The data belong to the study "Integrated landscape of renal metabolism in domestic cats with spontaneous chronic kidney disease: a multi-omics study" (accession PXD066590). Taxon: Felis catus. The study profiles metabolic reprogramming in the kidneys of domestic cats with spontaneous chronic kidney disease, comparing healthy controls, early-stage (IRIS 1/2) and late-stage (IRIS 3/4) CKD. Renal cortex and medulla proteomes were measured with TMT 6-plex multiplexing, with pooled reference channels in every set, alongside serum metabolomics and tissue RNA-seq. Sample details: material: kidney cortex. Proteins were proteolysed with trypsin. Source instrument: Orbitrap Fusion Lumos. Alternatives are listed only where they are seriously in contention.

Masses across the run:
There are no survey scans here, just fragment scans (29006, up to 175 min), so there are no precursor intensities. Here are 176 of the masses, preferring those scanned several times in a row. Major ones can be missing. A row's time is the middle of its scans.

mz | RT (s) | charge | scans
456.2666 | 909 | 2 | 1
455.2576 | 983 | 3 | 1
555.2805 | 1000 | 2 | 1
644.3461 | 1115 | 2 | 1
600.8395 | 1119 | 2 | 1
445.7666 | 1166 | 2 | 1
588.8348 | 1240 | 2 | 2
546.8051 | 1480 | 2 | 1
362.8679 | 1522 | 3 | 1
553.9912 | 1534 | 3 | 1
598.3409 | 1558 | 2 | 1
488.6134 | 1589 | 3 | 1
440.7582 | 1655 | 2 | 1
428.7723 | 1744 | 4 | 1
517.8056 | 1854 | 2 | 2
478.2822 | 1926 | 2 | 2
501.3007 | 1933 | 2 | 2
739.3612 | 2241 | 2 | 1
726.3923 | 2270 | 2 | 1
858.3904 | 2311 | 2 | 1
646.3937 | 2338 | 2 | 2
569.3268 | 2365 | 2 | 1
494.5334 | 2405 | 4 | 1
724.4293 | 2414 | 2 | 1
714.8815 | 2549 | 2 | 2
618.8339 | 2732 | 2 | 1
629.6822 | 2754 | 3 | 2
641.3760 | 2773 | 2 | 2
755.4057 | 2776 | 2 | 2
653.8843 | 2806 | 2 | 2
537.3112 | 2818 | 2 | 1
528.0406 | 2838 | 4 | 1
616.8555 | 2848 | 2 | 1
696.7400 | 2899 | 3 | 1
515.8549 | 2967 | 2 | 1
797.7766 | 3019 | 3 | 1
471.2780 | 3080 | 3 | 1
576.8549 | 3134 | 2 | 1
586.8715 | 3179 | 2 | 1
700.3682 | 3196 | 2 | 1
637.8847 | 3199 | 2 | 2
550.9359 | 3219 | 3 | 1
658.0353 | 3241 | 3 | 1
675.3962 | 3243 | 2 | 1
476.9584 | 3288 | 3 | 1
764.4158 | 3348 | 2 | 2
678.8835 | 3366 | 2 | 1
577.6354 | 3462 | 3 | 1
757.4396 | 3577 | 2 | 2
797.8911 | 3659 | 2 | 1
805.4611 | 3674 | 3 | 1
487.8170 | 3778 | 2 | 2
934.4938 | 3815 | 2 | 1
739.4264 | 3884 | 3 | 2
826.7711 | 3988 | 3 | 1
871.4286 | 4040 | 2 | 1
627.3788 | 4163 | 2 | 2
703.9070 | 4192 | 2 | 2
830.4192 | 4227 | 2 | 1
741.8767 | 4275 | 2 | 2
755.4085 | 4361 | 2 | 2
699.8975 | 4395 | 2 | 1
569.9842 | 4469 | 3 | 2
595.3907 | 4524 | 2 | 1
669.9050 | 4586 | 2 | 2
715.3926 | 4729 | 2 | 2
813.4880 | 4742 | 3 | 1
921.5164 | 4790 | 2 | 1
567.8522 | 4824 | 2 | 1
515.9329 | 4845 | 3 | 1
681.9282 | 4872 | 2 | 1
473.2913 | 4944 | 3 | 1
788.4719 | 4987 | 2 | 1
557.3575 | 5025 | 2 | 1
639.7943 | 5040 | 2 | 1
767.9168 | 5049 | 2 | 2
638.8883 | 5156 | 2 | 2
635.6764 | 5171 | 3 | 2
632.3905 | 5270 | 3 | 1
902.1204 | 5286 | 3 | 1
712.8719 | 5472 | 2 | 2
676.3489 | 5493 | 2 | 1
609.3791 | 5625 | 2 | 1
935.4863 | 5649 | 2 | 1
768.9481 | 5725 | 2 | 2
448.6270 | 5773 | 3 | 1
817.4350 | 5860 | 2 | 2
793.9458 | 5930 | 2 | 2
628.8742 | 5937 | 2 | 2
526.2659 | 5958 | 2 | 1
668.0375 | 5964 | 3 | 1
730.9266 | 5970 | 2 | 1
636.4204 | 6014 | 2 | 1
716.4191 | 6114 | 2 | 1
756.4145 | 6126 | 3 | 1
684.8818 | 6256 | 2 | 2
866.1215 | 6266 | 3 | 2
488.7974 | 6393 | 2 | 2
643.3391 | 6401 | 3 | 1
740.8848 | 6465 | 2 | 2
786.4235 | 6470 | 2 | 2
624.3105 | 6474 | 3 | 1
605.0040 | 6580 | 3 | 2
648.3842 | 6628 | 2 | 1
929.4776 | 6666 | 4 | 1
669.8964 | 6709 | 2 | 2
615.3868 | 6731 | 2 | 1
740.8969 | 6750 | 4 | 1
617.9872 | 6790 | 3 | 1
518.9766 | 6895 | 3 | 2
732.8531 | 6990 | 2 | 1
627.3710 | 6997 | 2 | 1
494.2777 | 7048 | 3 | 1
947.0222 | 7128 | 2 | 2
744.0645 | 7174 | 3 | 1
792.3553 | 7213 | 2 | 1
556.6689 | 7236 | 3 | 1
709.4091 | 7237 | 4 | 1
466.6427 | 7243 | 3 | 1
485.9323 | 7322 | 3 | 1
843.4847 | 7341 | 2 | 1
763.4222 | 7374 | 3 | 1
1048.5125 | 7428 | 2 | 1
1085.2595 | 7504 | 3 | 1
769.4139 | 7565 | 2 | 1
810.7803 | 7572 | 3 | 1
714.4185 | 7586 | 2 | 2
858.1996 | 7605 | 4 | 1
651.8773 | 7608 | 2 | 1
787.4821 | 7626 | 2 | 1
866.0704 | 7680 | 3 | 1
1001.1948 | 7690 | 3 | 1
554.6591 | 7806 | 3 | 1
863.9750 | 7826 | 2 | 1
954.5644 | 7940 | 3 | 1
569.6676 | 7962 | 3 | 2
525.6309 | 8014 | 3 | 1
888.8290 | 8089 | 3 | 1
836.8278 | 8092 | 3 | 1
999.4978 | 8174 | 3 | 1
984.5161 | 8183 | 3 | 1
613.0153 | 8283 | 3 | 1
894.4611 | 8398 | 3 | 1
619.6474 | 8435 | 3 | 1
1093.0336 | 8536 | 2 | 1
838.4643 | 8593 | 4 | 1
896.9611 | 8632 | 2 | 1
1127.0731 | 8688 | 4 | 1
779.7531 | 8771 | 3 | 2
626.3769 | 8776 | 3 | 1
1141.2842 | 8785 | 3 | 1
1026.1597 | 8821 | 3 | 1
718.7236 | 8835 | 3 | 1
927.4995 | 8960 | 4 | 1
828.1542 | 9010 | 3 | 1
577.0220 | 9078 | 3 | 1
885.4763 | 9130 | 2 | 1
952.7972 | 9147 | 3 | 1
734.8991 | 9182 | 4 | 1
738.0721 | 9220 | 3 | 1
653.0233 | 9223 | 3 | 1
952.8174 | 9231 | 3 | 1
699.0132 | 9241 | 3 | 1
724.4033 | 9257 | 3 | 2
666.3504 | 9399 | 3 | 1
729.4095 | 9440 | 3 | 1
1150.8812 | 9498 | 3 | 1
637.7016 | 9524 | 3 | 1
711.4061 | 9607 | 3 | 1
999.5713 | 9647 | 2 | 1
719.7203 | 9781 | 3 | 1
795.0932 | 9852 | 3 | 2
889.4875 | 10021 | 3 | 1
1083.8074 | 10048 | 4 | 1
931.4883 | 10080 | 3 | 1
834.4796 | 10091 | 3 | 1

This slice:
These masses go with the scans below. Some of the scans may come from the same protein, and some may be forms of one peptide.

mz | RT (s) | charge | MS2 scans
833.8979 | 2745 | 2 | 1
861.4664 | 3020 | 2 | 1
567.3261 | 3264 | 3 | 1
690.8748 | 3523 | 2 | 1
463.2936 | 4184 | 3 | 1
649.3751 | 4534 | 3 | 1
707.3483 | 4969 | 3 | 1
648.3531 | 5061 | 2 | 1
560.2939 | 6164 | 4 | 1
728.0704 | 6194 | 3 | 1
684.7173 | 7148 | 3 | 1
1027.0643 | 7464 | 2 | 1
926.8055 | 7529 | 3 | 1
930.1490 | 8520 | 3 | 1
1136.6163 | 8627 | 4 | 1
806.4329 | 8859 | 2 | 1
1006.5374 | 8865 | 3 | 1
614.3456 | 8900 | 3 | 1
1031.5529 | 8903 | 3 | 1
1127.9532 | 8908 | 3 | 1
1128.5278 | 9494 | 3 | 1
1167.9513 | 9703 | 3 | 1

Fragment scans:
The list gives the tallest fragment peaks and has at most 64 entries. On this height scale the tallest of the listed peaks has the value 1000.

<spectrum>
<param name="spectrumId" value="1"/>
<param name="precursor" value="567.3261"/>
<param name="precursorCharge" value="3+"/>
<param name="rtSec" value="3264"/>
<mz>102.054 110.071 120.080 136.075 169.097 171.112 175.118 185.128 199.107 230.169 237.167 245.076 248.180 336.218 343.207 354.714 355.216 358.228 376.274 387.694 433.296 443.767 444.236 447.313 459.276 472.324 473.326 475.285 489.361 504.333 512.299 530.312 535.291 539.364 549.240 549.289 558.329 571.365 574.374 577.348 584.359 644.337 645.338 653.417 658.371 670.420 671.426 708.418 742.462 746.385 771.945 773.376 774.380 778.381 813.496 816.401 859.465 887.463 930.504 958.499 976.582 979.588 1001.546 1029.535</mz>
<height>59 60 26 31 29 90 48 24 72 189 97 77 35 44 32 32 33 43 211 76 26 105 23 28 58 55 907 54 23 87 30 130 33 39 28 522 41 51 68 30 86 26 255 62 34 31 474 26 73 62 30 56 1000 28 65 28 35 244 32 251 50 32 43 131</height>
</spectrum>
Plausible peptides:
- [+229.1629]-AGTAN[+0.9840]ELAAPTPK[+229.1629] - 99%
Protein: Fatty acid synthase (FASN, A0ABI7YDG3)
Fragment assignments:
- 102.054: Imm-E
- 169.097: int. AP
- 171.112: int. PT-CO
- 185.128: int. LA
- 199.107: int. PT
- 230.169: tag ion
- 237.167: y2++
- 245.076: int. N[+0.9840]E
- 336.218: y4++
- 358.228: b2+
- 376.274: y1+
- 459.276: b3+
- 473.326: y2+
- 512.299: b4-H2O+
- 530.312: b4+
- 574.374: y3+
- 645.338: b5+
- 653.417: y4-H2O+
- 671.426: y4+
- 742.462: y5+
- 746.385: a6+
- 774.380: b6+
- 813.496: y6+
- 859.465: a7+
- 887.463: b7+
- 930.504: a8+
- 958.499: b8+
- 1001.546: a9+
- 1029.535: b9+

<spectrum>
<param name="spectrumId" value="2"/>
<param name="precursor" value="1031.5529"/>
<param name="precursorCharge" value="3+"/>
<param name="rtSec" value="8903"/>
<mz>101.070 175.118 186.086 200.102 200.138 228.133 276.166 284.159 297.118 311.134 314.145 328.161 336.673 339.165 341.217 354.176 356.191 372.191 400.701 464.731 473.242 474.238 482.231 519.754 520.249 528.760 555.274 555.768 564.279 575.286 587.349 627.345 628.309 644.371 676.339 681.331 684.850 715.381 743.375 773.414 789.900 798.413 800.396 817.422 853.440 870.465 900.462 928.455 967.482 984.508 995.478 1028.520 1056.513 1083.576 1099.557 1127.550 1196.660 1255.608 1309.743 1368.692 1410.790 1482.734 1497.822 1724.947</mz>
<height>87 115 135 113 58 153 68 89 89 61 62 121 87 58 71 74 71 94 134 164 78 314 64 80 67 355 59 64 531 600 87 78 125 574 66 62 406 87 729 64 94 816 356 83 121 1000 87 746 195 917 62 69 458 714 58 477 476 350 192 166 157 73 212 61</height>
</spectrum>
Plausible peptides:
- [+229.1629]-EDTPAGQQAQLNLSTLLVNPEGPTLTR - 99%
Protein: Fatty acid synthase (FASN, A0ABI7YDG3)
Fragment assignments:
- 101.070: Imm-Q
- 175.118: y1+
- 186.086: int. GQ
- 200.102: int. QA
- 200.138: int. LN-CO
- 228.133: int. LN
- 276.166: y2+
- 314.145: int. GQQ
- 328.161: int. QQA
- 341.217: int. LNL
- 354.176: int. PAGQ
- 356.191: int. QLN
- 474.238: b2+
- 482.231: int. PAGQQ
- 575.286: b3+
- 587.349: y5+
- 627.345: y6-NH3+
- 644.371: y6+
- 715.381: a5+
- 743.375: b5+
- 773.414: y7+
- 800.396: b6+
- 853.440: y8-NH3+
- 870.465: y8+
- 900.462: a7+
- 928.455: b7+
- 967.482: y9-NH3+
- 984.508: y9+
- 1028.520: a8+
- 1056.513: b8+
- 1083.576: y10+
- 1099.557: a9+
- 1127.550: b9+
- 1196.660: y11+
- 1255.608: b10+
- 1309.743: y12+
- 1368.692: b11+
- 1410.790: y13+
- 1482.734: b12+
- 1497.822: y14+
- 1724.947: y16+

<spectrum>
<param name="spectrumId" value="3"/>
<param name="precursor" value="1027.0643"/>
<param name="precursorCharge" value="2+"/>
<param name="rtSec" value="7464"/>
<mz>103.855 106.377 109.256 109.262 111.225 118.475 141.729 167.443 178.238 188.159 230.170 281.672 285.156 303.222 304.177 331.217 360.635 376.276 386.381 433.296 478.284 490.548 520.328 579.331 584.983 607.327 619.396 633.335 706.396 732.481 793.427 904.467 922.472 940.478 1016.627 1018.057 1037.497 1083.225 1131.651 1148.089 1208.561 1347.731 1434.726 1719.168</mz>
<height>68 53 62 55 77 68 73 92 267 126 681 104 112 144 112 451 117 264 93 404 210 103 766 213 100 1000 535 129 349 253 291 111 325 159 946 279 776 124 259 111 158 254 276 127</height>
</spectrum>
Plausible peptides:
- [+229.1629]-TFEVSEN[+0.9840]GNLIVSGK[+229.1629] - 99%
Protein: Fatty acid synthase (FASN, A0ABI7YDG3)
Fragment assignments:
- 230.170: tag ion
- 285.156: int. GNL
- 303.222: a1+
- 331.217: b1+
- 376.276: y1+
- 433.296: y2+
- 478.284: b2+
- 520.328: y3+
- 579.331: a3+
- 607.327: b3+
- 619.396: y4+
- 706.396: b4+
- 732.481: y5+
- 793.427: b5+
- 904.467: b6-H2O+
- 922.472: b6+
- 1016.627: y8+
- 1018.057: precursor-H2O++
- 1037.497: b7+
- 1131.651: y9+
- 1208.561: b9+
- 1347.731: y11+
- 1434.726: b11+

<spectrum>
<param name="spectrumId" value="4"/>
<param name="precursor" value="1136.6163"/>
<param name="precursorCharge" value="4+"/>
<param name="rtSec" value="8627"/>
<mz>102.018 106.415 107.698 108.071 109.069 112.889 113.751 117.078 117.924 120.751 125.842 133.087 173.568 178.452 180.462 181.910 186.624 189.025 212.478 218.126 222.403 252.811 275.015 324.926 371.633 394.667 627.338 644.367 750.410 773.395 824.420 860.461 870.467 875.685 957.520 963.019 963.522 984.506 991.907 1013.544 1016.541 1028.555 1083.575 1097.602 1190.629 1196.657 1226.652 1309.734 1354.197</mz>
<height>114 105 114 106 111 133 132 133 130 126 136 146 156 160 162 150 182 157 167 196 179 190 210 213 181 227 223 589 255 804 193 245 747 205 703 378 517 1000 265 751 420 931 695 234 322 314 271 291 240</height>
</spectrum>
Against scan 2, the neutral mass is about 1450.80 Da heavier. Recurring here: scan 2's y8+, y9+, y10+, y11+ and y12+.
Plausible peptides:
- [+229.1629]-AGTANELAAPTPK[+229.1629]EDTPAGQQAQLNLSTLLVNPEGPTLTR - 90%
Protein: Fatty acid synthase (FASN, A0ABI7YDG3)
Fragment assignments:
- 773.395: b6+
- 870.467: y8+
- 957.520: b8+
- 963.019: b15++
- 963.522: b15++ M+1
- 984.506: y9+
- 1013.544: b16++
- 1028.555: b9+
- 1083.575: y10+
- 1196.657: y11+
- 1226.652: b11+
- 1309.734: y12+

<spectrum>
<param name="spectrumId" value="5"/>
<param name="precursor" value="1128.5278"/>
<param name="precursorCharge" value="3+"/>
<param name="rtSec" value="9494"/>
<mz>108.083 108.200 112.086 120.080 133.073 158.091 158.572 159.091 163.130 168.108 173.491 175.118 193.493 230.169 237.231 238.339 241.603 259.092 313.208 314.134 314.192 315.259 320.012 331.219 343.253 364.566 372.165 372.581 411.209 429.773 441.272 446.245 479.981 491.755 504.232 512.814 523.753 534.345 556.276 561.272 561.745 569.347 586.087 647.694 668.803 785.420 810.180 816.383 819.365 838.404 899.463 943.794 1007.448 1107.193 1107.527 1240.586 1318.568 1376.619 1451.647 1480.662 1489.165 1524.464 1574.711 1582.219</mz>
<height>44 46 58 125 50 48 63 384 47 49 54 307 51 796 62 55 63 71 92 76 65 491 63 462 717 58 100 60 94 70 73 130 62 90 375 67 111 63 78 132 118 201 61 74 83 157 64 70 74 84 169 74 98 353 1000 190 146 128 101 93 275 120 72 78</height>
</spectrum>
Plausible peptides:
- [+229.1629]-LPESENM[+15.9949]EEFWANLIGGVDMVTDDDRR - 90%
Protein: Fatty acid synthase (FASN, A0ABI7YDG3)
Fragment assignments:
- 112.086: Imm-R-NH3
- 120.080: Imm-F
- 158.091: y1-NH3+
- 159.091: Imm-W
- 175.118: y1+
- 230.169: tag ion
- 259.092: int. EE
- 313.208: y2-H2O+
- 314.134: int. PES
- 314.192: y2-NH3+
- 315.259: a1+
- 331.219: y2+
- 343.253: b1+
- 372.165: int. WAN
- 446.245: y3+
- 504.232: y8++
- 561.272: y4+
- 561.745: y9++
- 569.347: b3+
- 785.420: b5+
- 838.404: y15++
- 899.463: b6+
- 1007.448: y8+
- 1107.193: precursor-CH4SO+++
- 1107.527: precursor-CH4SO+++ M+1
- 1240.586: b9-CH4SO+
- 1318.568: y12-NH3+
- 1451.647: b10+

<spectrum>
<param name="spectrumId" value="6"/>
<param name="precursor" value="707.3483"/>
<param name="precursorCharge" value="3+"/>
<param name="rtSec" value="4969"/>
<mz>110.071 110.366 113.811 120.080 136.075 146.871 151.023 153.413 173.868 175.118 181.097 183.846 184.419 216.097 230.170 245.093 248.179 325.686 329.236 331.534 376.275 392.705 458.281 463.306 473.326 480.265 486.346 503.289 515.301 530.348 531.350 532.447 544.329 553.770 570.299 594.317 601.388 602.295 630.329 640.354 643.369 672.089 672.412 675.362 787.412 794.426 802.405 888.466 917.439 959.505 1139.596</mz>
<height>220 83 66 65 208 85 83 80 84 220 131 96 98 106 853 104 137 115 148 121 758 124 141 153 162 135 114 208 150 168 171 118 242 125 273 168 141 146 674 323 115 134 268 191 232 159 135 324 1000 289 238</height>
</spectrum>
Plausible peptides:
- [+229.1629]-DGLDATDPM[+15.9949]ATFHLSQR - 99%
Protein: Fatty acid synthase (FASN, A0ABI7YDG3)
Fragment assignments:
- 110.071: Imm-H
- 120.080: Imm-F
- 175.118: y1+
- 230.170: tag ion
- 480.265: y8++
- 503.289: y4+
- 515.301: b3+
- 553.770: y9++
- 570.299: y10-CH4SO++
- 602.295: y10++
- 630.329: b4+
- 640.354: y5+
- 787.412: y6+
- 802.405: b6+
- 888.466: y7+
- 917.439: b7+
- 959.505: y8+
- 1139.596: y10-CH4SO+

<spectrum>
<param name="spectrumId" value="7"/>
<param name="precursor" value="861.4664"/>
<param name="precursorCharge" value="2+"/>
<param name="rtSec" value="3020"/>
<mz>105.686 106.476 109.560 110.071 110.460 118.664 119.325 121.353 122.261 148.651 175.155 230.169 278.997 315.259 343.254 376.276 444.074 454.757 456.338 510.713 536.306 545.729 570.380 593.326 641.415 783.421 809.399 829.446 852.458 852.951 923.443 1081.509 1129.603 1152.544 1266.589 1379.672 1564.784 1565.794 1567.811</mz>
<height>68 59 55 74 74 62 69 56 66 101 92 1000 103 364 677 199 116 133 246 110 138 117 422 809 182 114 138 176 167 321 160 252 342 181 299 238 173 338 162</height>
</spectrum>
Plausible peptides:
- [+229.1629]-ILNAGTNTDGC[+57.0215]K[+229.1629] - 99%
Protein: Fatty acid synthase (FASN, A0ABI7YDG3)
Fragment assignments:
- 230.169: tag ion
- 315.259: a1+
- 343.254: b1+
- 376.276: y1+
- 456.338: b2+
- 536.306: y2+
- 570.380: b3+
- 593.326: y3+
- 641.415: b4+
- 809.399: y5+
- 852.458: precursor-H2O++
- 852.951: precursor-NH3++
- 923.443: y6+
- 1081.509: y8+
- 1129.603: b9+
- 1152.544: y9+
- 1266.589: y10+
- 1379.672: y11+

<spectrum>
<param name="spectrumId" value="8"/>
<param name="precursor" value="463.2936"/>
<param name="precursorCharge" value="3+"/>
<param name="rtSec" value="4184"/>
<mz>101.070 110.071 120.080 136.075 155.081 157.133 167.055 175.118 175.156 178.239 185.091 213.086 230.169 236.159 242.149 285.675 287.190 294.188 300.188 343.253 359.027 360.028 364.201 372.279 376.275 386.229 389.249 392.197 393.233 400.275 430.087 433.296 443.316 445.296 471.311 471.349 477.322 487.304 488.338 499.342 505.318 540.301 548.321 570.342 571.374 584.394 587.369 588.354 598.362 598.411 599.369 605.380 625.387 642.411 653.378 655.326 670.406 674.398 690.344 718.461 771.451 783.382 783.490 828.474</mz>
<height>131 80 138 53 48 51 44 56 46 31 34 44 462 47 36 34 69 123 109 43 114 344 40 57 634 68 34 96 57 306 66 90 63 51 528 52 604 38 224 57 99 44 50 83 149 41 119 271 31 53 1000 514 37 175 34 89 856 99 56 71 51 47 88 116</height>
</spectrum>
Plausible peptides:
- [+229.1629]-GLAQALQTK[+229.1629] - 99%
Protein: Fatty acid synthase (FASN, A0ABI7YDG3)
Fragment assignments:
- 101.070: Imm-Q
- 230.169: tag ion
- 242.149: int. LQ
- 287.190: b1+
- 294.188: y3-H2O++
- 372.279: a2+
- 376.275: y1+
- 400.275: b2+
- 443.316: a3+
- 471.311: b3+
- 477.322: y2+
- 571.374: a4+
- 587.369: y3-H2O+
- 588.354: y3-NH3+
- 599.369: b4+
- 605.380: y3+
- 642.411: a5+
- 653.378: b5-NH3+
- 670.406: b5+
- 718.461: y4+
- 783.490: b6+

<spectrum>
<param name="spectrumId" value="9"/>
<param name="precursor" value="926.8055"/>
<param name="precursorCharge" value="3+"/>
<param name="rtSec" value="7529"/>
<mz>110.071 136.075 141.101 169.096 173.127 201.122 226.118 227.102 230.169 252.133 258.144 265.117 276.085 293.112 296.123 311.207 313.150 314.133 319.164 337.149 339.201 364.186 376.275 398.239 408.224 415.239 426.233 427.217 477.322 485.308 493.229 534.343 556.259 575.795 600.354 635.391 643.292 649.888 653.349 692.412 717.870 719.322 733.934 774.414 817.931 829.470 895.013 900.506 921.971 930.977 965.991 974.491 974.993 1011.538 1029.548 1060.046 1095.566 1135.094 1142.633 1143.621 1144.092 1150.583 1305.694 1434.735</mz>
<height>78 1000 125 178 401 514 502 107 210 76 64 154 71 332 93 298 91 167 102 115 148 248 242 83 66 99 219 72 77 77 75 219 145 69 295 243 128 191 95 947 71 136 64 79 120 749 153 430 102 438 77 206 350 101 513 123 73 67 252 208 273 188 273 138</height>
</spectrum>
Plausible peptides:
- SLYEPAGLSPESLEYIEAHGTGTK[+229.1629] - 99%
Protein: Fatty acid synthase (FASN, A0ABI7YDG3)
Fragment assignments:
- 110.071: Imm-H
- 136.075: Imm-Y
- 141.101: int. PA-CO
- 169.096: int. PA
- 173.127: a2+
- 201.122: b2+
- 226.118: int. PAG
- 227.102: int. EP
- 230.169: tag ion
- 258.144: int. GLS
- 265.117: int. YE-CO
- 293.112: int. YE
- 296.123: int. SPE-H2O
- 314.133: int. SPE
- 339.201: int. PAGL
- 364.186: b3+
- 376.275: y1+
- 415.239: y6++
- 426.233: int. PAGLS
- 427.217: int. LSPE
- 477.322: y2+
- 493.229: b4+
- 534.343: y3+
- 556.259: int. PESLE
- 635.391: y4+
- 653.349: y10++
- 692.412: y5+
- 717.870: y11++
- 719.322: int. PESLEY
- 774.414: y12++
- 817.931: y13++
- 829.470: y6+
- 900.506: y7+
- 921.971: y15-H2O++
- 930.977: y15++
- 974.491: y16++
- 974.993: y16++ M+1
- 1011.538: y8-H2O+
- 1029.548: y8+
- 1142.633: y9+
- 1305.694: y10+
- 1434.735: y11+

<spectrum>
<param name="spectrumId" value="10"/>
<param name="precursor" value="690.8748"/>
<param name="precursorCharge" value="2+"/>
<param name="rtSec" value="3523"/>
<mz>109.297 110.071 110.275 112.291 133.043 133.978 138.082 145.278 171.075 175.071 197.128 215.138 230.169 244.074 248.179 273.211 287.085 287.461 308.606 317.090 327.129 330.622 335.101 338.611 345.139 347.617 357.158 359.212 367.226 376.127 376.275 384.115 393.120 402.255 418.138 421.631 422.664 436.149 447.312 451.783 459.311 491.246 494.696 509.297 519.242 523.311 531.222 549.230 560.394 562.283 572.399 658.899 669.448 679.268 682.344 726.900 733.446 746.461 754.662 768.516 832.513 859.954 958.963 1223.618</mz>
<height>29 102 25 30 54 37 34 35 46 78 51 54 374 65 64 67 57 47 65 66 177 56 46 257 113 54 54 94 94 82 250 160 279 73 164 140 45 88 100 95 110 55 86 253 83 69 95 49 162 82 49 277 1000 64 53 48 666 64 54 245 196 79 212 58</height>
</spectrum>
Plausible peptides:
- SSC[+57.0215]TIVPLM[+15.9949]K[+229.1629] - 99%
Protein: Fatty acid synthase (FASN, A0ABI7YDG3)
Fragment assignments:
- 133.043: Imm-C(cam)
- 175.071: b2+
- 230.169: tag ion
- 317.090: b3-H2O+
- 335.101: b3+
- 376.275: y1+
- 418.138: b4-H2O+
- 436.149: b4+
- 459.311: y2-CH4SO+
- 523.311: y2+
- 531.222: b5-H2O+
- 549.230: b5+
- 572.399: y3-CH4SO+
- 669.448: y4-CH4SO+
- 733.446: y4+
- 768.516: y5-CH4SO+
- 832.513: y5+

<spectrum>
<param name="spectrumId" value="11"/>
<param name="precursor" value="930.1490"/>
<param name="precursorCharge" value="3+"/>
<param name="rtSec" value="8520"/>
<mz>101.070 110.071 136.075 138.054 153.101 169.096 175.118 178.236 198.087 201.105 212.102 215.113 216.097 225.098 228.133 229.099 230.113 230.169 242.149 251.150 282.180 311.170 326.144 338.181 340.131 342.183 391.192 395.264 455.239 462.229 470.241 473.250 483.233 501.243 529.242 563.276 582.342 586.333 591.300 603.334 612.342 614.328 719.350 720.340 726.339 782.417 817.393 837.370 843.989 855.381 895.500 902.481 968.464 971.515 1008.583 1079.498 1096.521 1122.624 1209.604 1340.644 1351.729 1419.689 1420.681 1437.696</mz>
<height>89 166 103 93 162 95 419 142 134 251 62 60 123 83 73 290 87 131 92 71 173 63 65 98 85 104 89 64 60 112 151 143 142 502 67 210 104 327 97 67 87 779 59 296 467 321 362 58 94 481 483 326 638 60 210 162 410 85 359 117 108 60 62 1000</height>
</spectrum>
Plausible peptides:
- LYSHIPALLNTQPMLQLEYTATDR - 99%
Protein: Fatty acid synthase (FASN, A0ABI7YDG3)
Fragment assignments:
- 101.070: Imm-Q
- 110.071: Imm-H
- 136.075: Imm-Y
- 169.096: int. PA
- 175.118: y1+
- 198.087: int. NT-H2O
- 201.105: int. PM-CO
- 212.102: int. TQ-H2O
- 216.097: int. NT
- 225.098: int. SH
- 228.133: int. LN
- 229.099: int. PM
- 230.113: int. TQ
- 242.149: int. LQ
- 251.150: int. HI
- 282.180: int. IPA
- 338.181: int. SHI
- 342.183: int. PML
- 391.192: y3+
- 395.264: int. IPAL
- 462.229: y4+
- 470.241: int. QPML
- 473.250: a4+
- 483.233: b4-H2O+
- 501.243: b4+
- 563.276: y5+
- 586.333: a5+
- 603.334: b11-H2O++
- 612.342: b11++
- 614.328: b5+
- 719.350: y12++
- 726.339: y6+
- 782.417: b7+
- 837.370: y7-H2O+
- 855.381: y7+
- 895.500: b8+
- 968.464: y8+
- 1008.583: b9+
- 1079.498: y9-NH3+
- 1096.521: y9+
- 1122.624: b10+
- 1209.604: y10+
- 1340.644: y11+
- 1351.729: b12+
- 1419.689: y12-H2O+
- 1420.681: y12-NH3+
- 1437.696: y12+

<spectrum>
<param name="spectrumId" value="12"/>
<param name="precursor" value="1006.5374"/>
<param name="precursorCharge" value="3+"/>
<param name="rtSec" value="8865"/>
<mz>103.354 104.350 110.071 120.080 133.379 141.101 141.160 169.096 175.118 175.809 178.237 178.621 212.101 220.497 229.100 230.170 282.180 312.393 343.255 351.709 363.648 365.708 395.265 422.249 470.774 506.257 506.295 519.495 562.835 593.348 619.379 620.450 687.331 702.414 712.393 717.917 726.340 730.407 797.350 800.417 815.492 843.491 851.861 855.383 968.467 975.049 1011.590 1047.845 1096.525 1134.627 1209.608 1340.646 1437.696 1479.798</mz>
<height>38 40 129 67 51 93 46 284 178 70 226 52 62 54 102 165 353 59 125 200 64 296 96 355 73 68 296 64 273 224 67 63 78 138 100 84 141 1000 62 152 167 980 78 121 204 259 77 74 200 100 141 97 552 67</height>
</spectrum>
Relative to scan 11, this peptide measures about 229.17 Da heavier. The peaks in common include scan 11's y1+, y6+, y7+, y8+, y9+, y10+, y11+ and y12+. Moved by the same mass: scan 11's b4+ to 730.407, b5+ to 843.491, b7+ to 1011.590.
Plausible peptides:
- [+229.1629]-LYSHIPALLNTQPMLQLEYTATDR - 99%
Protein: Fatty acid synthase (FASN, A0ABI7YDG3)
Fragment assignments:
- 110.071: Imm-H
- 141.101: int. PA-CO
- 169.096: int. PA
- 175.118: y1+
- 229.100: int. PM
- 230.170: tag ion
- 282.180: int. IPA
- 343.255: b1+
- 365.708: b4++
- 395.265: int. IPAL
- 422.249: b5++
- 470.774: b6++
- 506.295: b7++
- 562.835: b8++
- 593.348: b3+
- 619.379: b9++
- 702.414: a4+
- 712.393: b4-H2O+
- 717.917: b11-H2O++
- 726.340: y6+
- 730.407: b4+
- 815.492: a5+
- 843.491: b5+
- 855.383: y7+
- 968.467: y8+
- 1011.590: b7+
- 1096.525: y9+
- 1209.608: y10+
- 1340.646: y11+
- 1437.696: y12+

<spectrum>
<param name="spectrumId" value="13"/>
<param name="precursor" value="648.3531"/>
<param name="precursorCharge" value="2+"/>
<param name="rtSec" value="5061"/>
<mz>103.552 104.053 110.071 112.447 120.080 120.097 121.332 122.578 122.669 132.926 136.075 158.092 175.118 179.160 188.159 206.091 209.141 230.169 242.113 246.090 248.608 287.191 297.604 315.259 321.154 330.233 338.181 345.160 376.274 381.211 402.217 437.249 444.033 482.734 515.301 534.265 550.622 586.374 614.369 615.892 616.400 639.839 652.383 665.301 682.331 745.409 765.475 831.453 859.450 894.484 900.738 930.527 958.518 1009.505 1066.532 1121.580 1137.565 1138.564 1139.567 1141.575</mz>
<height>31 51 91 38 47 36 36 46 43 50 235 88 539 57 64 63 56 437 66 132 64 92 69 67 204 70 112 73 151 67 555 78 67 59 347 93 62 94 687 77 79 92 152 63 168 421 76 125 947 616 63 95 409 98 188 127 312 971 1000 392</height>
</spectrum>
Plausible peptides:
- [+229.1629]-GDLVMNVYR - 99%
Protein: Fatty acid synthase (FASN, A0ABI7YDG3)
Fragment assignments:
- 104.053: Imm-M
- 136.075: Imm-Y
- 158.092: y1-NH3+
- 175.118: y1+
- 230.169: tag ion
- 246.090: int. MN
- 287.191: b1+
- 321.154: y2-NH3+
- 338.181: y2+
- 345.160: int. VMN
- 402.217: b2+
- 437.249: y3+
- 515.301: b3+
- 534.265: y4-NH3+
- 586.374: a4+
- 614.369: b4+
- 639.839: precursor-NH3++
- 665.301: y5-NH3+
- 682.331: y5+
- 745.409: b5+
- 831.453: a6+
- 859.450: b6+
- 894.484: y7+
- 930.527: a7+
- 958.518: b7+
- 1009.505: y8+
- 1121.580: b8+

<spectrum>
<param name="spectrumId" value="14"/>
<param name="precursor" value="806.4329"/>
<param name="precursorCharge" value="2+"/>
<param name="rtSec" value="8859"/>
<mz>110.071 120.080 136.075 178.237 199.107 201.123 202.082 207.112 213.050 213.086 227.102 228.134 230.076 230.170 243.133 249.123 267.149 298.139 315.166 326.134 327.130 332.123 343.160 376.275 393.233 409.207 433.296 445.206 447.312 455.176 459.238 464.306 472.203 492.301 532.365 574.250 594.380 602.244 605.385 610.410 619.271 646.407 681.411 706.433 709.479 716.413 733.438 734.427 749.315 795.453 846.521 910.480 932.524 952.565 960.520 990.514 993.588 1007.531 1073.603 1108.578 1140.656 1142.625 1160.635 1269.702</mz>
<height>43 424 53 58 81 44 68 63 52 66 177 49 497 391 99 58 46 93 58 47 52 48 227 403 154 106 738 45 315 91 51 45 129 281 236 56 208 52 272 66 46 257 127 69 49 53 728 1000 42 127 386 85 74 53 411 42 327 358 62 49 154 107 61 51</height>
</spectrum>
Plausible peptides:
- DNLEFFLSNVGK[+229.1629] - 99%
Protein: Fatty acid synthase (FASN, A0ABI7YDG3)
Fragment assignments:
- 120.080: Imm-F
- 201.123: int. LS
- 202.082: a2+
- 213.050: b2-NH3+
- 228.134: int. NL
- 230.076: b2+
- 230.170: tag ion
- 243.133: int. LE
- 315.166: a3+
- 326.134: b3-NH3+
- 343.160: b3+
- 376.275: y1+
- 433.296: y2+
- 455.176: b4-NH3+
- 472.203: b4+
- 532.365: y3+
- 602.244: b5-NH3+
- 619.271: b5+
- 646.407: y4+
- 716.413: y5-NH3+
- 733.438: y5+
- 749.315: b6-NH3+
- 846.521: y6+
- 993.588: y7+
- 1140.656: y8+
- 1269.702: y9+

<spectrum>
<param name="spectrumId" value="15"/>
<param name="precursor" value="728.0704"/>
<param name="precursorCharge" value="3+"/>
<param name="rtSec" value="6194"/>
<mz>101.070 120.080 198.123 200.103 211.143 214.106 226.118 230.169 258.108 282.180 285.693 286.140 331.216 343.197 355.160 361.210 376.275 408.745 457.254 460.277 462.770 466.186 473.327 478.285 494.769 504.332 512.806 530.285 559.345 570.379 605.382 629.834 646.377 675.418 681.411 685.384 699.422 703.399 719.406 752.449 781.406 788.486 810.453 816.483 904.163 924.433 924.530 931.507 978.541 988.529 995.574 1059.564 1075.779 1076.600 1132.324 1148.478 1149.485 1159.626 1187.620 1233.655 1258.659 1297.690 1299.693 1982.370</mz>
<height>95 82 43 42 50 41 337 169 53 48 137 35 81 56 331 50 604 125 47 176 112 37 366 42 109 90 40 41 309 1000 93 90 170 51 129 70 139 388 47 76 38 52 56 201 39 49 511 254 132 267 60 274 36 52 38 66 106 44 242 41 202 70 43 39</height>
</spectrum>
Plausible peptides:
- [+229.1629]-MVVSGLDGAQAPQEPPK[+229.1629] - 99%
Protein: Fatty acid synthase (FASN, A0ABI7YDG3)
Fragment assignments:
- 101.070: Imm-Q
- 198.123: int. PQ-CO
- 200.103: int. AQ
- 226.118: int. PQ
- 230.169: tag ion
- 258.108: int. QE
- 285.693: y3++
- 286.140: int. GLD
- 343.197: int. VVSG
- 355.160: int. PQE
- 361.210: b1+
- 376.275: y1+
- 460.277: b2+
- 462.770: y6++
- 473.327: y2+
- 559.345: b3+
- 570.379: y3+
- 646.377: b4+
- 681.411: y4-H2O+
- 685.384: b5-H2O+
- 699.422: y4+
- 703.399: b5+
- 788.486: a6+
- 810.453: y5-NH3+
- 816.483: b6+
- 924.530: y6+
- 931.507: b7+
- 978.541: y7-NH3+
- 988.529: b8+
- 995.574: y7+
- 1059.564: b9+
- 1159.626: a10+
- 1187.620: b10+
- 1258.659: b11+

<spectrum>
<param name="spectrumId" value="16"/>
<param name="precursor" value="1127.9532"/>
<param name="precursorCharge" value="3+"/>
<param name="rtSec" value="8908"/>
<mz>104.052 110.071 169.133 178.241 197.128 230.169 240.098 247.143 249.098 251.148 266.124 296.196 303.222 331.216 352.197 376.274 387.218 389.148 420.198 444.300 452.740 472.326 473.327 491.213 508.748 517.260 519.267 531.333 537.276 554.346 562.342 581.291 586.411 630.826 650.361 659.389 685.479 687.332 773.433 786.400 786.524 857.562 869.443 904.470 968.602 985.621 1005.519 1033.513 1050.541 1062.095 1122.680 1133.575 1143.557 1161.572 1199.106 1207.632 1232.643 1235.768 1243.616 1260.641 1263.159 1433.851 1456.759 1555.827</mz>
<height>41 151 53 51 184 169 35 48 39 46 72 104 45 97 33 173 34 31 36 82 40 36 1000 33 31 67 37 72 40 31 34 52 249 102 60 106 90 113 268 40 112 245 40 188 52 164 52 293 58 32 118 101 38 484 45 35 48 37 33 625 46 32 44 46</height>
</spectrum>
Plausible peptides:
- [+229.1629]-TLSQNMEQVPVVFEDVTLHQATVLPK[+229.1629] - 99%
Protein: Fatty acid synthase (FASN, A0ABI7YDG3)
Fragment assignments:
- 104.052: Imm-M
- 110.071: Imm-H
- 169.133: int. VP-CO
- 197.128: int. VP
- 230.169: tag ion
- 247.143: int. VF
- 251.148: int. LH
- 266.124: int. HQ
- 296.196: int. VPV
- 303.222: a1+
- 331.216: b1+
- 352.197: int. TLH
- 376.274: y1+
- 389.148: int. MEQ
- 444.300: b2+
- 473.327: y2+
- 491.213: int. VFED
- 531.333: b3+
- 586.411: y3+
- 659.389: b4+
- 685.479: y4+
- 687.332: int. PVVFED
- 773.433: b5+
- 786.524: y5+
- 857.562: y6+
- 904.470: b6+
- 968.602: y7-NH3+
- 985.621: y7+
- 1005.519: a7+
- 1033.513: b7+
- 1122.680: y8+
- 1133.575: a8+
- 1143.557: b8-H2O+
- 1161.572: b8+
- 1199.106: b19++
- 1232.643: a9+
- 1235.768: y9+
- 1243.616: b9-NH3+
- 1260.641: b9+
- 1456.759: b11+
- 1555.827: b12+

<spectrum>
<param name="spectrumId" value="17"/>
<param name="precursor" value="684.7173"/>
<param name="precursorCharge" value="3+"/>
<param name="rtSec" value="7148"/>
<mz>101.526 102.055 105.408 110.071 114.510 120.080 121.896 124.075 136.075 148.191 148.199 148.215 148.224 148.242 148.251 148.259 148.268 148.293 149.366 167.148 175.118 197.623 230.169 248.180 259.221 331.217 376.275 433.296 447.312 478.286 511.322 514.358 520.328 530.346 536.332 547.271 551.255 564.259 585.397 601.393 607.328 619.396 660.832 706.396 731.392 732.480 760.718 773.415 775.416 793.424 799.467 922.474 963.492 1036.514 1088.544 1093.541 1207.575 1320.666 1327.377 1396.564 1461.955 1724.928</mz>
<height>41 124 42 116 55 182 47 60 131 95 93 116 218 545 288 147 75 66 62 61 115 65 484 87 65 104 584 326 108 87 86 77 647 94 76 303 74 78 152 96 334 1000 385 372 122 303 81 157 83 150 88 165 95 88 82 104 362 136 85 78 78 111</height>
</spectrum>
Relative to scan 3, the neutral mass is about 0.98 Da lighter. Shared peaks include that scan's b4+, b5+, b6+, y1+, y2+, y3+, y4+ and y5+. Shifted by that mass: scan 3's b7+ to 1036.514, b9+ to 1207.575.
Plausible peptides:
- [+229.1629]-TFEVSENGNLIVSGK[+229.1629] - 99%
Protein: Fatty acid synthase (FASN, A0ABI7YDG3)
Fragment assignments:
- 102.055: Imm-E
- 120.080: Imm-F
- 230.169: tag ion
- 331.217: b1+
- 376.275: y1+
- 433.296: y2+
- 478.286: b2+
- 520.328: y3+
- 607.328: b3+
- 619.396: y4+
- 706.396: b4+
- 732.480: y5+
- 775.416: b5-H2O+
- 793.424: b5+
- 922.474: b6+
- 1036.514: b7+
- 1093.541: b8+
- 1207.575: b9+
- 1320.666: b10+

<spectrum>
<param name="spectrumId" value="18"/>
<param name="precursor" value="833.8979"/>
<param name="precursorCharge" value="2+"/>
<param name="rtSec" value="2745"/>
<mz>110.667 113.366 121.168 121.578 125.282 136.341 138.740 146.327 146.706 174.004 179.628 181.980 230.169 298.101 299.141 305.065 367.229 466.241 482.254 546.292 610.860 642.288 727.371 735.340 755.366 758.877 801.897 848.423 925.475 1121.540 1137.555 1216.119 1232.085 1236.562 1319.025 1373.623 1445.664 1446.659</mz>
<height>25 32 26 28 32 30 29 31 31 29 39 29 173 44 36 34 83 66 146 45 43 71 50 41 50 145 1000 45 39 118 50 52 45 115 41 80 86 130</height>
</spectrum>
Plausible peptides:
- [+229.1629]-HDC[+57.0215]LLGM[+15.9949]EFSGR - 90%
Protein: Fatty acid synthase (FASN, A0ABI7YDG3)
Fragment assignments:
- 230.169: tag ion
- 367.229: b1+
- 466.241: y4+
- 482.254: b2+
- 642.288: b3+
- 727.371: a4+
- 735.340: y7-CH4SO+
- 755.366: b4+
- 801.897: precursor-CH4SO++
- 848.423: y8-CH4SO+
- 925.475: b6+
- 1121.540: y10-CH4SO+
- 1137.555: b8-CH4SO+
- 1236.562: y11-CH4SO+

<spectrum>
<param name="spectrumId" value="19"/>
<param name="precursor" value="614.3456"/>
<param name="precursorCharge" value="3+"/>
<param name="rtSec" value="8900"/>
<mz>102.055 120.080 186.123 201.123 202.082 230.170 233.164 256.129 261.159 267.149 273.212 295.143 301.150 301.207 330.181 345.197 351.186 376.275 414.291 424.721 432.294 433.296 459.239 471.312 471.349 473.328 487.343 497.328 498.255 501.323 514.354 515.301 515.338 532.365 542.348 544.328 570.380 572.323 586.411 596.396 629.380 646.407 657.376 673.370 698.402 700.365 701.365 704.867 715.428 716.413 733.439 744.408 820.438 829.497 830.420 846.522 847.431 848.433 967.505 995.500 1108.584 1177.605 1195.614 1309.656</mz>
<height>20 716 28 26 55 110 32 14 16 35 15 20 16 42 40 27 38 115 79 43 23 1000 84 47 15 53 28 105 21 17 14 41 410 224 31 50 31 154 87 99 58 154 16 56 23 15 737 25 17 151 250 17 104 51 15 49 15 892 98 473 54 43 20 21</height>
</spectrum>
Relative to scan 14, the neutral mass is about 229.16 Da heavier. Recurring here: that scan's y1+, y2+, y3+, y4+, y5+ and y6+. Shifted by that mass: scan 14's b2+ to 459.239, b3+ to 572.323, b4+ to 701.365, b5+ to 848.433.
Plausible peptides:
- [+229.1629]-DNLEFFLSNVGK[+229.1629] - 99%
Protein: Fatty acid synthase (FASN, A0ABI7YDG3)
Fragment assignments:
- 102.055: Imm-E
- 120.080: Imm-F
- 201.123: int. LS
- 202.082: int. SN
- 230.170: tag ion
- 233.164: int. FL-CO
- 261.159: int. FL
- 267.149: int. FF-CO
- 295.143: int. FF
- 301.150: int. SNV
- 345.197: b1+
- 376.275: y1+
- 433.296: y2+
- 459.239: b2+
- 514.354: y3-H2O+
- 515.338: y3-NH3+
- 532.365: y3+
- 544.328: a3+
- 572.323: b3+
- 629.380: y4-NH3+
- 646.407: y4+
- 673.370: a4+
- 701.365: b4+
- 715.428: y5-H2O+
- 716.413: y5-NH3+
- 733.439: y5+
- 820.438: a5+
- 829.497: y6-NH3+
- 830.420: b5-H2O+
- 846.522: y6+
- 848.433: b5+
- 967.505: a6+
- 995.500: b6+
- 1108.584: b7+
- 1177.605: b8-H2O+
- 1195.614: b8+
- 1309.656: b9+

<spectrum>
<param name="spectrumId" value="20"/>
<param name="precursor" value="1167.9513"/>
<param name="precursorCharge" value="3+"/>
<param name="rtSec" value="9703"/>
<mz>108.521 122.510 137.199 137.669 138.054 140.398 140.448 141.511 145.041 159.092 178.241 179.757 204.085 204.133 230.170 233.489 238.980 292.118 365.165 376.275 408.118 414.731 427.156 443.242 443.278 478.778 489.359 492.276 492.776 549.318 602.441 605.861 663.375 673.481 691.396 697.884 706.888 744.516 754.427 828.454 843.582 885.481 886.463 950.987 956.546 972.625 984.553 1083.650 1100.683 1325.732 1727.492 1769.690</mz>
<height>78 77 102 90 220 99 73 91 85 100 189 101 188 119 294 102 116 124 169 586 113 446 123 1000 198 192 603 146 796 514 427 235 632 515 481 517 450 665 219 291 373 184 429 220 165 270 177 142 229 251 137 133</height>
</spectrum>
Plausible peptides:
- [+229.1629]-NVTFHGVLLDSLMDEGGNSWQEVAALLK[+229.1629] - 99%
Protein: Fatty acid synthase (FASN, A0ABI7YDG3)
Fragment assignments:
- 159.092: Imm-W
- 230.170: tag ion
- 376.275: y1+
- 414.731: b5++
- 443.242: b6++
- 443.278: b2+
- 489.359: y2+
- 492.776: b7++
- 549.318: b8++
- 602.441: y3+
- 605.861: b9++
- 663.375: b10++
- 673.481: y4+
- 691.396: b4+
- 697.884: b11-H2O++
- 706.888: b11++
- 744.516: y5+
- 754.427: b12-H2O++
- 828.454: b5+
- 843.582: y6+
- 885.481: b6+
- 886.463: b14++
- 950.987: b15++
- 956.546: a7+
- 972.625: y7+
- 984.553: b7+
- 1083.650: y8-NH3+
- 1100.683: y8+
- 1325.732: b10+

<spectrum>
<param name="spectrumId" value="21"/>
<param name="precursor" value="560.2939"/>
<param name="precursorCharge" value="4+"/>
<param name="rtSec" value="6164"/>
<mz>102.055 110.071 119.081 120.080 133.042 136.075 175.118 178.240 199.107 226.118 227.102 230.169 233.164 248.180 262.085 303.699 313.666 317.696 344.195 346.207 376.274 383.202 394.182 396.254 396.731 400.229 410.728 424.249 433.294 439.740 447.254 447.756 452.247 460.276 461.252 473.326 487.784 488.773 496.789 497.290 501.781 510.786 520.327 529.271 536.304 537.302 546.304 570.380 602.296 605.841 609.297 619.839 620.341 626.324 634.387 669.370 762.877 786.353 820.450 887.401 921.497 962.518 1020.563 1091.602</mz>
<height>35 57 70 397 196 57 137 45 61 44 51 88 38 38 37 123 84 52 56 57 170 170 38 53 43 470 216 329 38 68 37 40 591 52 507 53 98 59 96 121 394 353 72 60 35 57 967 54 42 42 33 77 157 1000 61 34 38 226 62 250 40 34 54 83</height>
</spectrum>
Plausible peptides:
- [+229.1629]-GHPLGETVAFLTC[+57.0215]PEPQR - 99%
Protein: Fatty acid synthase (FASN, A0ABI7YDG3)
Fragment assignments:
- 102.055: Imm-E
- 110.071: Imm-H
- 120.080: Imm-F
- 133.042: Imm-C(cam)
- 175.118: y1+
- 199.107: int. PE-CO
- 226.118: int. PQ
- 227.102: int. PE
- 230.169: tag ion
- 262.085: int. TC[+57.0215]
- 313.666: y5++
- 317.696: b4++
- 346.207: b5++
- 383.202: y3-NH3+
- 396.254: a2+
- 400.229: y3+
- 410.728: b6++
- 424.249: b2+
- 452.247: b7-H2O++
- 461.252: b7++
- 501.781: b8-H2O++
- 510.786: b8++
- 529.271: y4+
- 537.302: b9-H2O++
- 546.304: b9++
- 609.297: y5-NH3+
- 619.839: b10++
- 626.324: y5+
- 634.387: b4+
- 786.353: y6+
- 820.450: b6+
- 887.401: y7+
- 921.497: b7+
- 1020.563: b8+
- 1091.602: b9+

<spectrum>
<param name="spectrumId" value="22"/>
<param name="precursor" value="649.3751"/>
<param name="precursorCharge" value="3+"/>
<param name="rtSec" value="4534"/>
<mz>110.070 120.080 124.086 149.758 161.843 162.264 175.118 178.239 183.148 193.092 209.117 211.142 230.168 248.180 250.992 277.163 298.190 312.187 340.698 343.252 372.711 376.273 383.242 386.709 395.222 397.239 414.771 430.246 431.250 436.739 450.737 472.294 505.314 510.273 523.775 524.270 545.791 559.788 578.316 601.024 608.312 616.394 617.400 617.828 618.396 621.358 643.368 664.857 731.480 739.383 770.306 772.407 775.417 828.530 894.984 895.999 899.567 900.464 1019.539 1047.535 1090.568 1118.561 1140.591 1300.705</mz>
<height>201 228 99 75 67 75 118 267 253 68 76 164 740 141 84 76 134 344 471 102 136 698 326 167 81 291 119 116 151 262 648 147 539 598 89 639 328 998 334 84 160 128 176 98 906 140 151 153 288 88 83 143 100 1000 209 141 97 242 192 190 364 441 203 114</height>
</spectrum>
Plausible peptides:
- [+229.1629]-RQ[+0.9840]QEQFAPILEK[+229.1629] - 60%
- [+229.1629]-RQQ[+0.9840]EQFAPILEK[+229.1629] - 35%
Too few site-determining ions to place the modification firmly.
Protein: Fatty acid synthase (FASN, A0ABI7YDG3)
Fragment assignments (first sequence):
- 120.080: Imm-F
- 183.148: int. PI-CO
- 211.142: int. PI
- 230.168: tag ion
- 376.273: y1+
- 386.709: b4++
- 414.771: y5++
- 450.737: b5++
- 505.314: y2+
- 524.270: b6++
- 559.788: b7++
- 608.312: b8++
- 618.396: y3+
- 643.368: b3+
- 664.857: b9++
- 731.480: y4+
- 772.407: b4+
- 828.530: y5+
- 899.567: y6+
- 900.464: b5+
- 1019.539: a6+
- 1047.535: b6+
- 1090.568: a7+
- 1118.561: b7+

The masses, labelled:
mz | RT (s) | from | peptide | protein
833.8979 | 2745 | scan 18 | [+229.1629]-HDC[+57.0215]LLGM[+15.9949]EFSGR | FASN
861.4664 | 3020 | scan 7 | [+229.1629]-ILNAGTNTDGC[+57.0215]K[+229.1629] | FASN
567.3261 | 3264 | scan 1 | [+229.1629]-AGTAN[+0.9840]ELAAPTPK[+229.1629] | FASN
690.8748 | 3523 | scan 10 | SSC[+57.0215]TIVPLM[+15.9949]K[+229.1629] | FASN
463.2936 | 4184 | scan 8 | [+229.1629]-GLAQALQTK[+229.1629] | FASN
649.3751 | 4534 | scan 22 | [+229.1629]-RQ[+0.9840]QEQFAPILEK[+229.1629] (site uncertain) | FASN
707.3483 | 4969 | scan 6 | [+229.1629]-DGLDATDPM[+15.9949]ATFHLSQR | FASN
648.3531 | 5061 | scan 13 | [+229.1629]-GDLVMNVYR | FASN
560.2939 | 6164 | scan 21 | [+229.1629]-GHPLGETVAFLTC[+57.0215]PEPQR | FASN
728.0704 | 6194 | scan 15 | [+229.1629]-MVVSGLDGAQAPQEPPK[+229.1629] | FASN
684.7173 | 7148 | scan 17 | [+229.1629]-TFEVSENGNLIVSGK[+229.1629] | FASN
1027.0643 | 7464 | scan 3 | [+229.1629]-TFEVSEN[+0.9840]GNLIVSGK[+229.1629] | FASN
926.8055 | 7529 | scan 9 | SLYEPAGLSPESLEYIEAHGTGTK[+229.1629] | FASN
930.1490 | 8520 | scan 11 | LYSHIPALLNTQPMLQLEYTATDR | FASN
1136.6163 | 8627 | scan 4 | [+229.1629]-AGTANELAAPTPK[+229.1629]EDTPAGQQAQLNLSTLLVNPEGPTLTR | FASN
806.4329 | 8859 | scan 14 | DNLEFFLSNVGK[+229.1629] | FASN
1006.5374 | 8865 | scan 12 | [+229.1629]-LYSHIPALLNTQPMLQLEYTATDR | FASN
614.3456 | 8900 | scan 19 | [+229.1629]-DNLEFFLSNVGK[+229.1629] | FASN
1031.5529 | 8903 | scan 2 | [+229.1629]-EDTPAGQQAQLNLSTLLVNPEGPTLTR | FASN
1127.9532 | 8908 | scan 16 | [+229.1629]-TLSQNMEQVPVVFEDVTLHQATVLPK[+229.1629] | FASN
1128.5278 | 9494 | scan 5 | [+229.1629]-LPESENM[+15.9949]EEFWANLIGGVDMVTDDDRR | FASN
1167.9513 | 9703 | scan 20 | [+229.1629]-NVTFHGVLLDSLMDEGGNSWQEVAALLK[+229.1629] | FASN

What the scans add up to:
- Scans 1, 2, 3, 4, 5, 6, 7, 8, 9, 10, 11, 12, 13, 14, 15, 16, 17, 18, 19, 20, 21 and 22: 19 peptides of Fatty acid synthase (FASN, A0ABI7YDG3). These scans cover residues 166-192, 399-410, 428-451, 930-939, 944-955, 1056-1081, 1097-1111, 1127-1143, 1260-1271, 1298-1306, 1314-1330, 1407-1430, 1505-1522, 1654-1662, 1750-1761, 1943-1970 and 2350-2389 of its 2668 residues.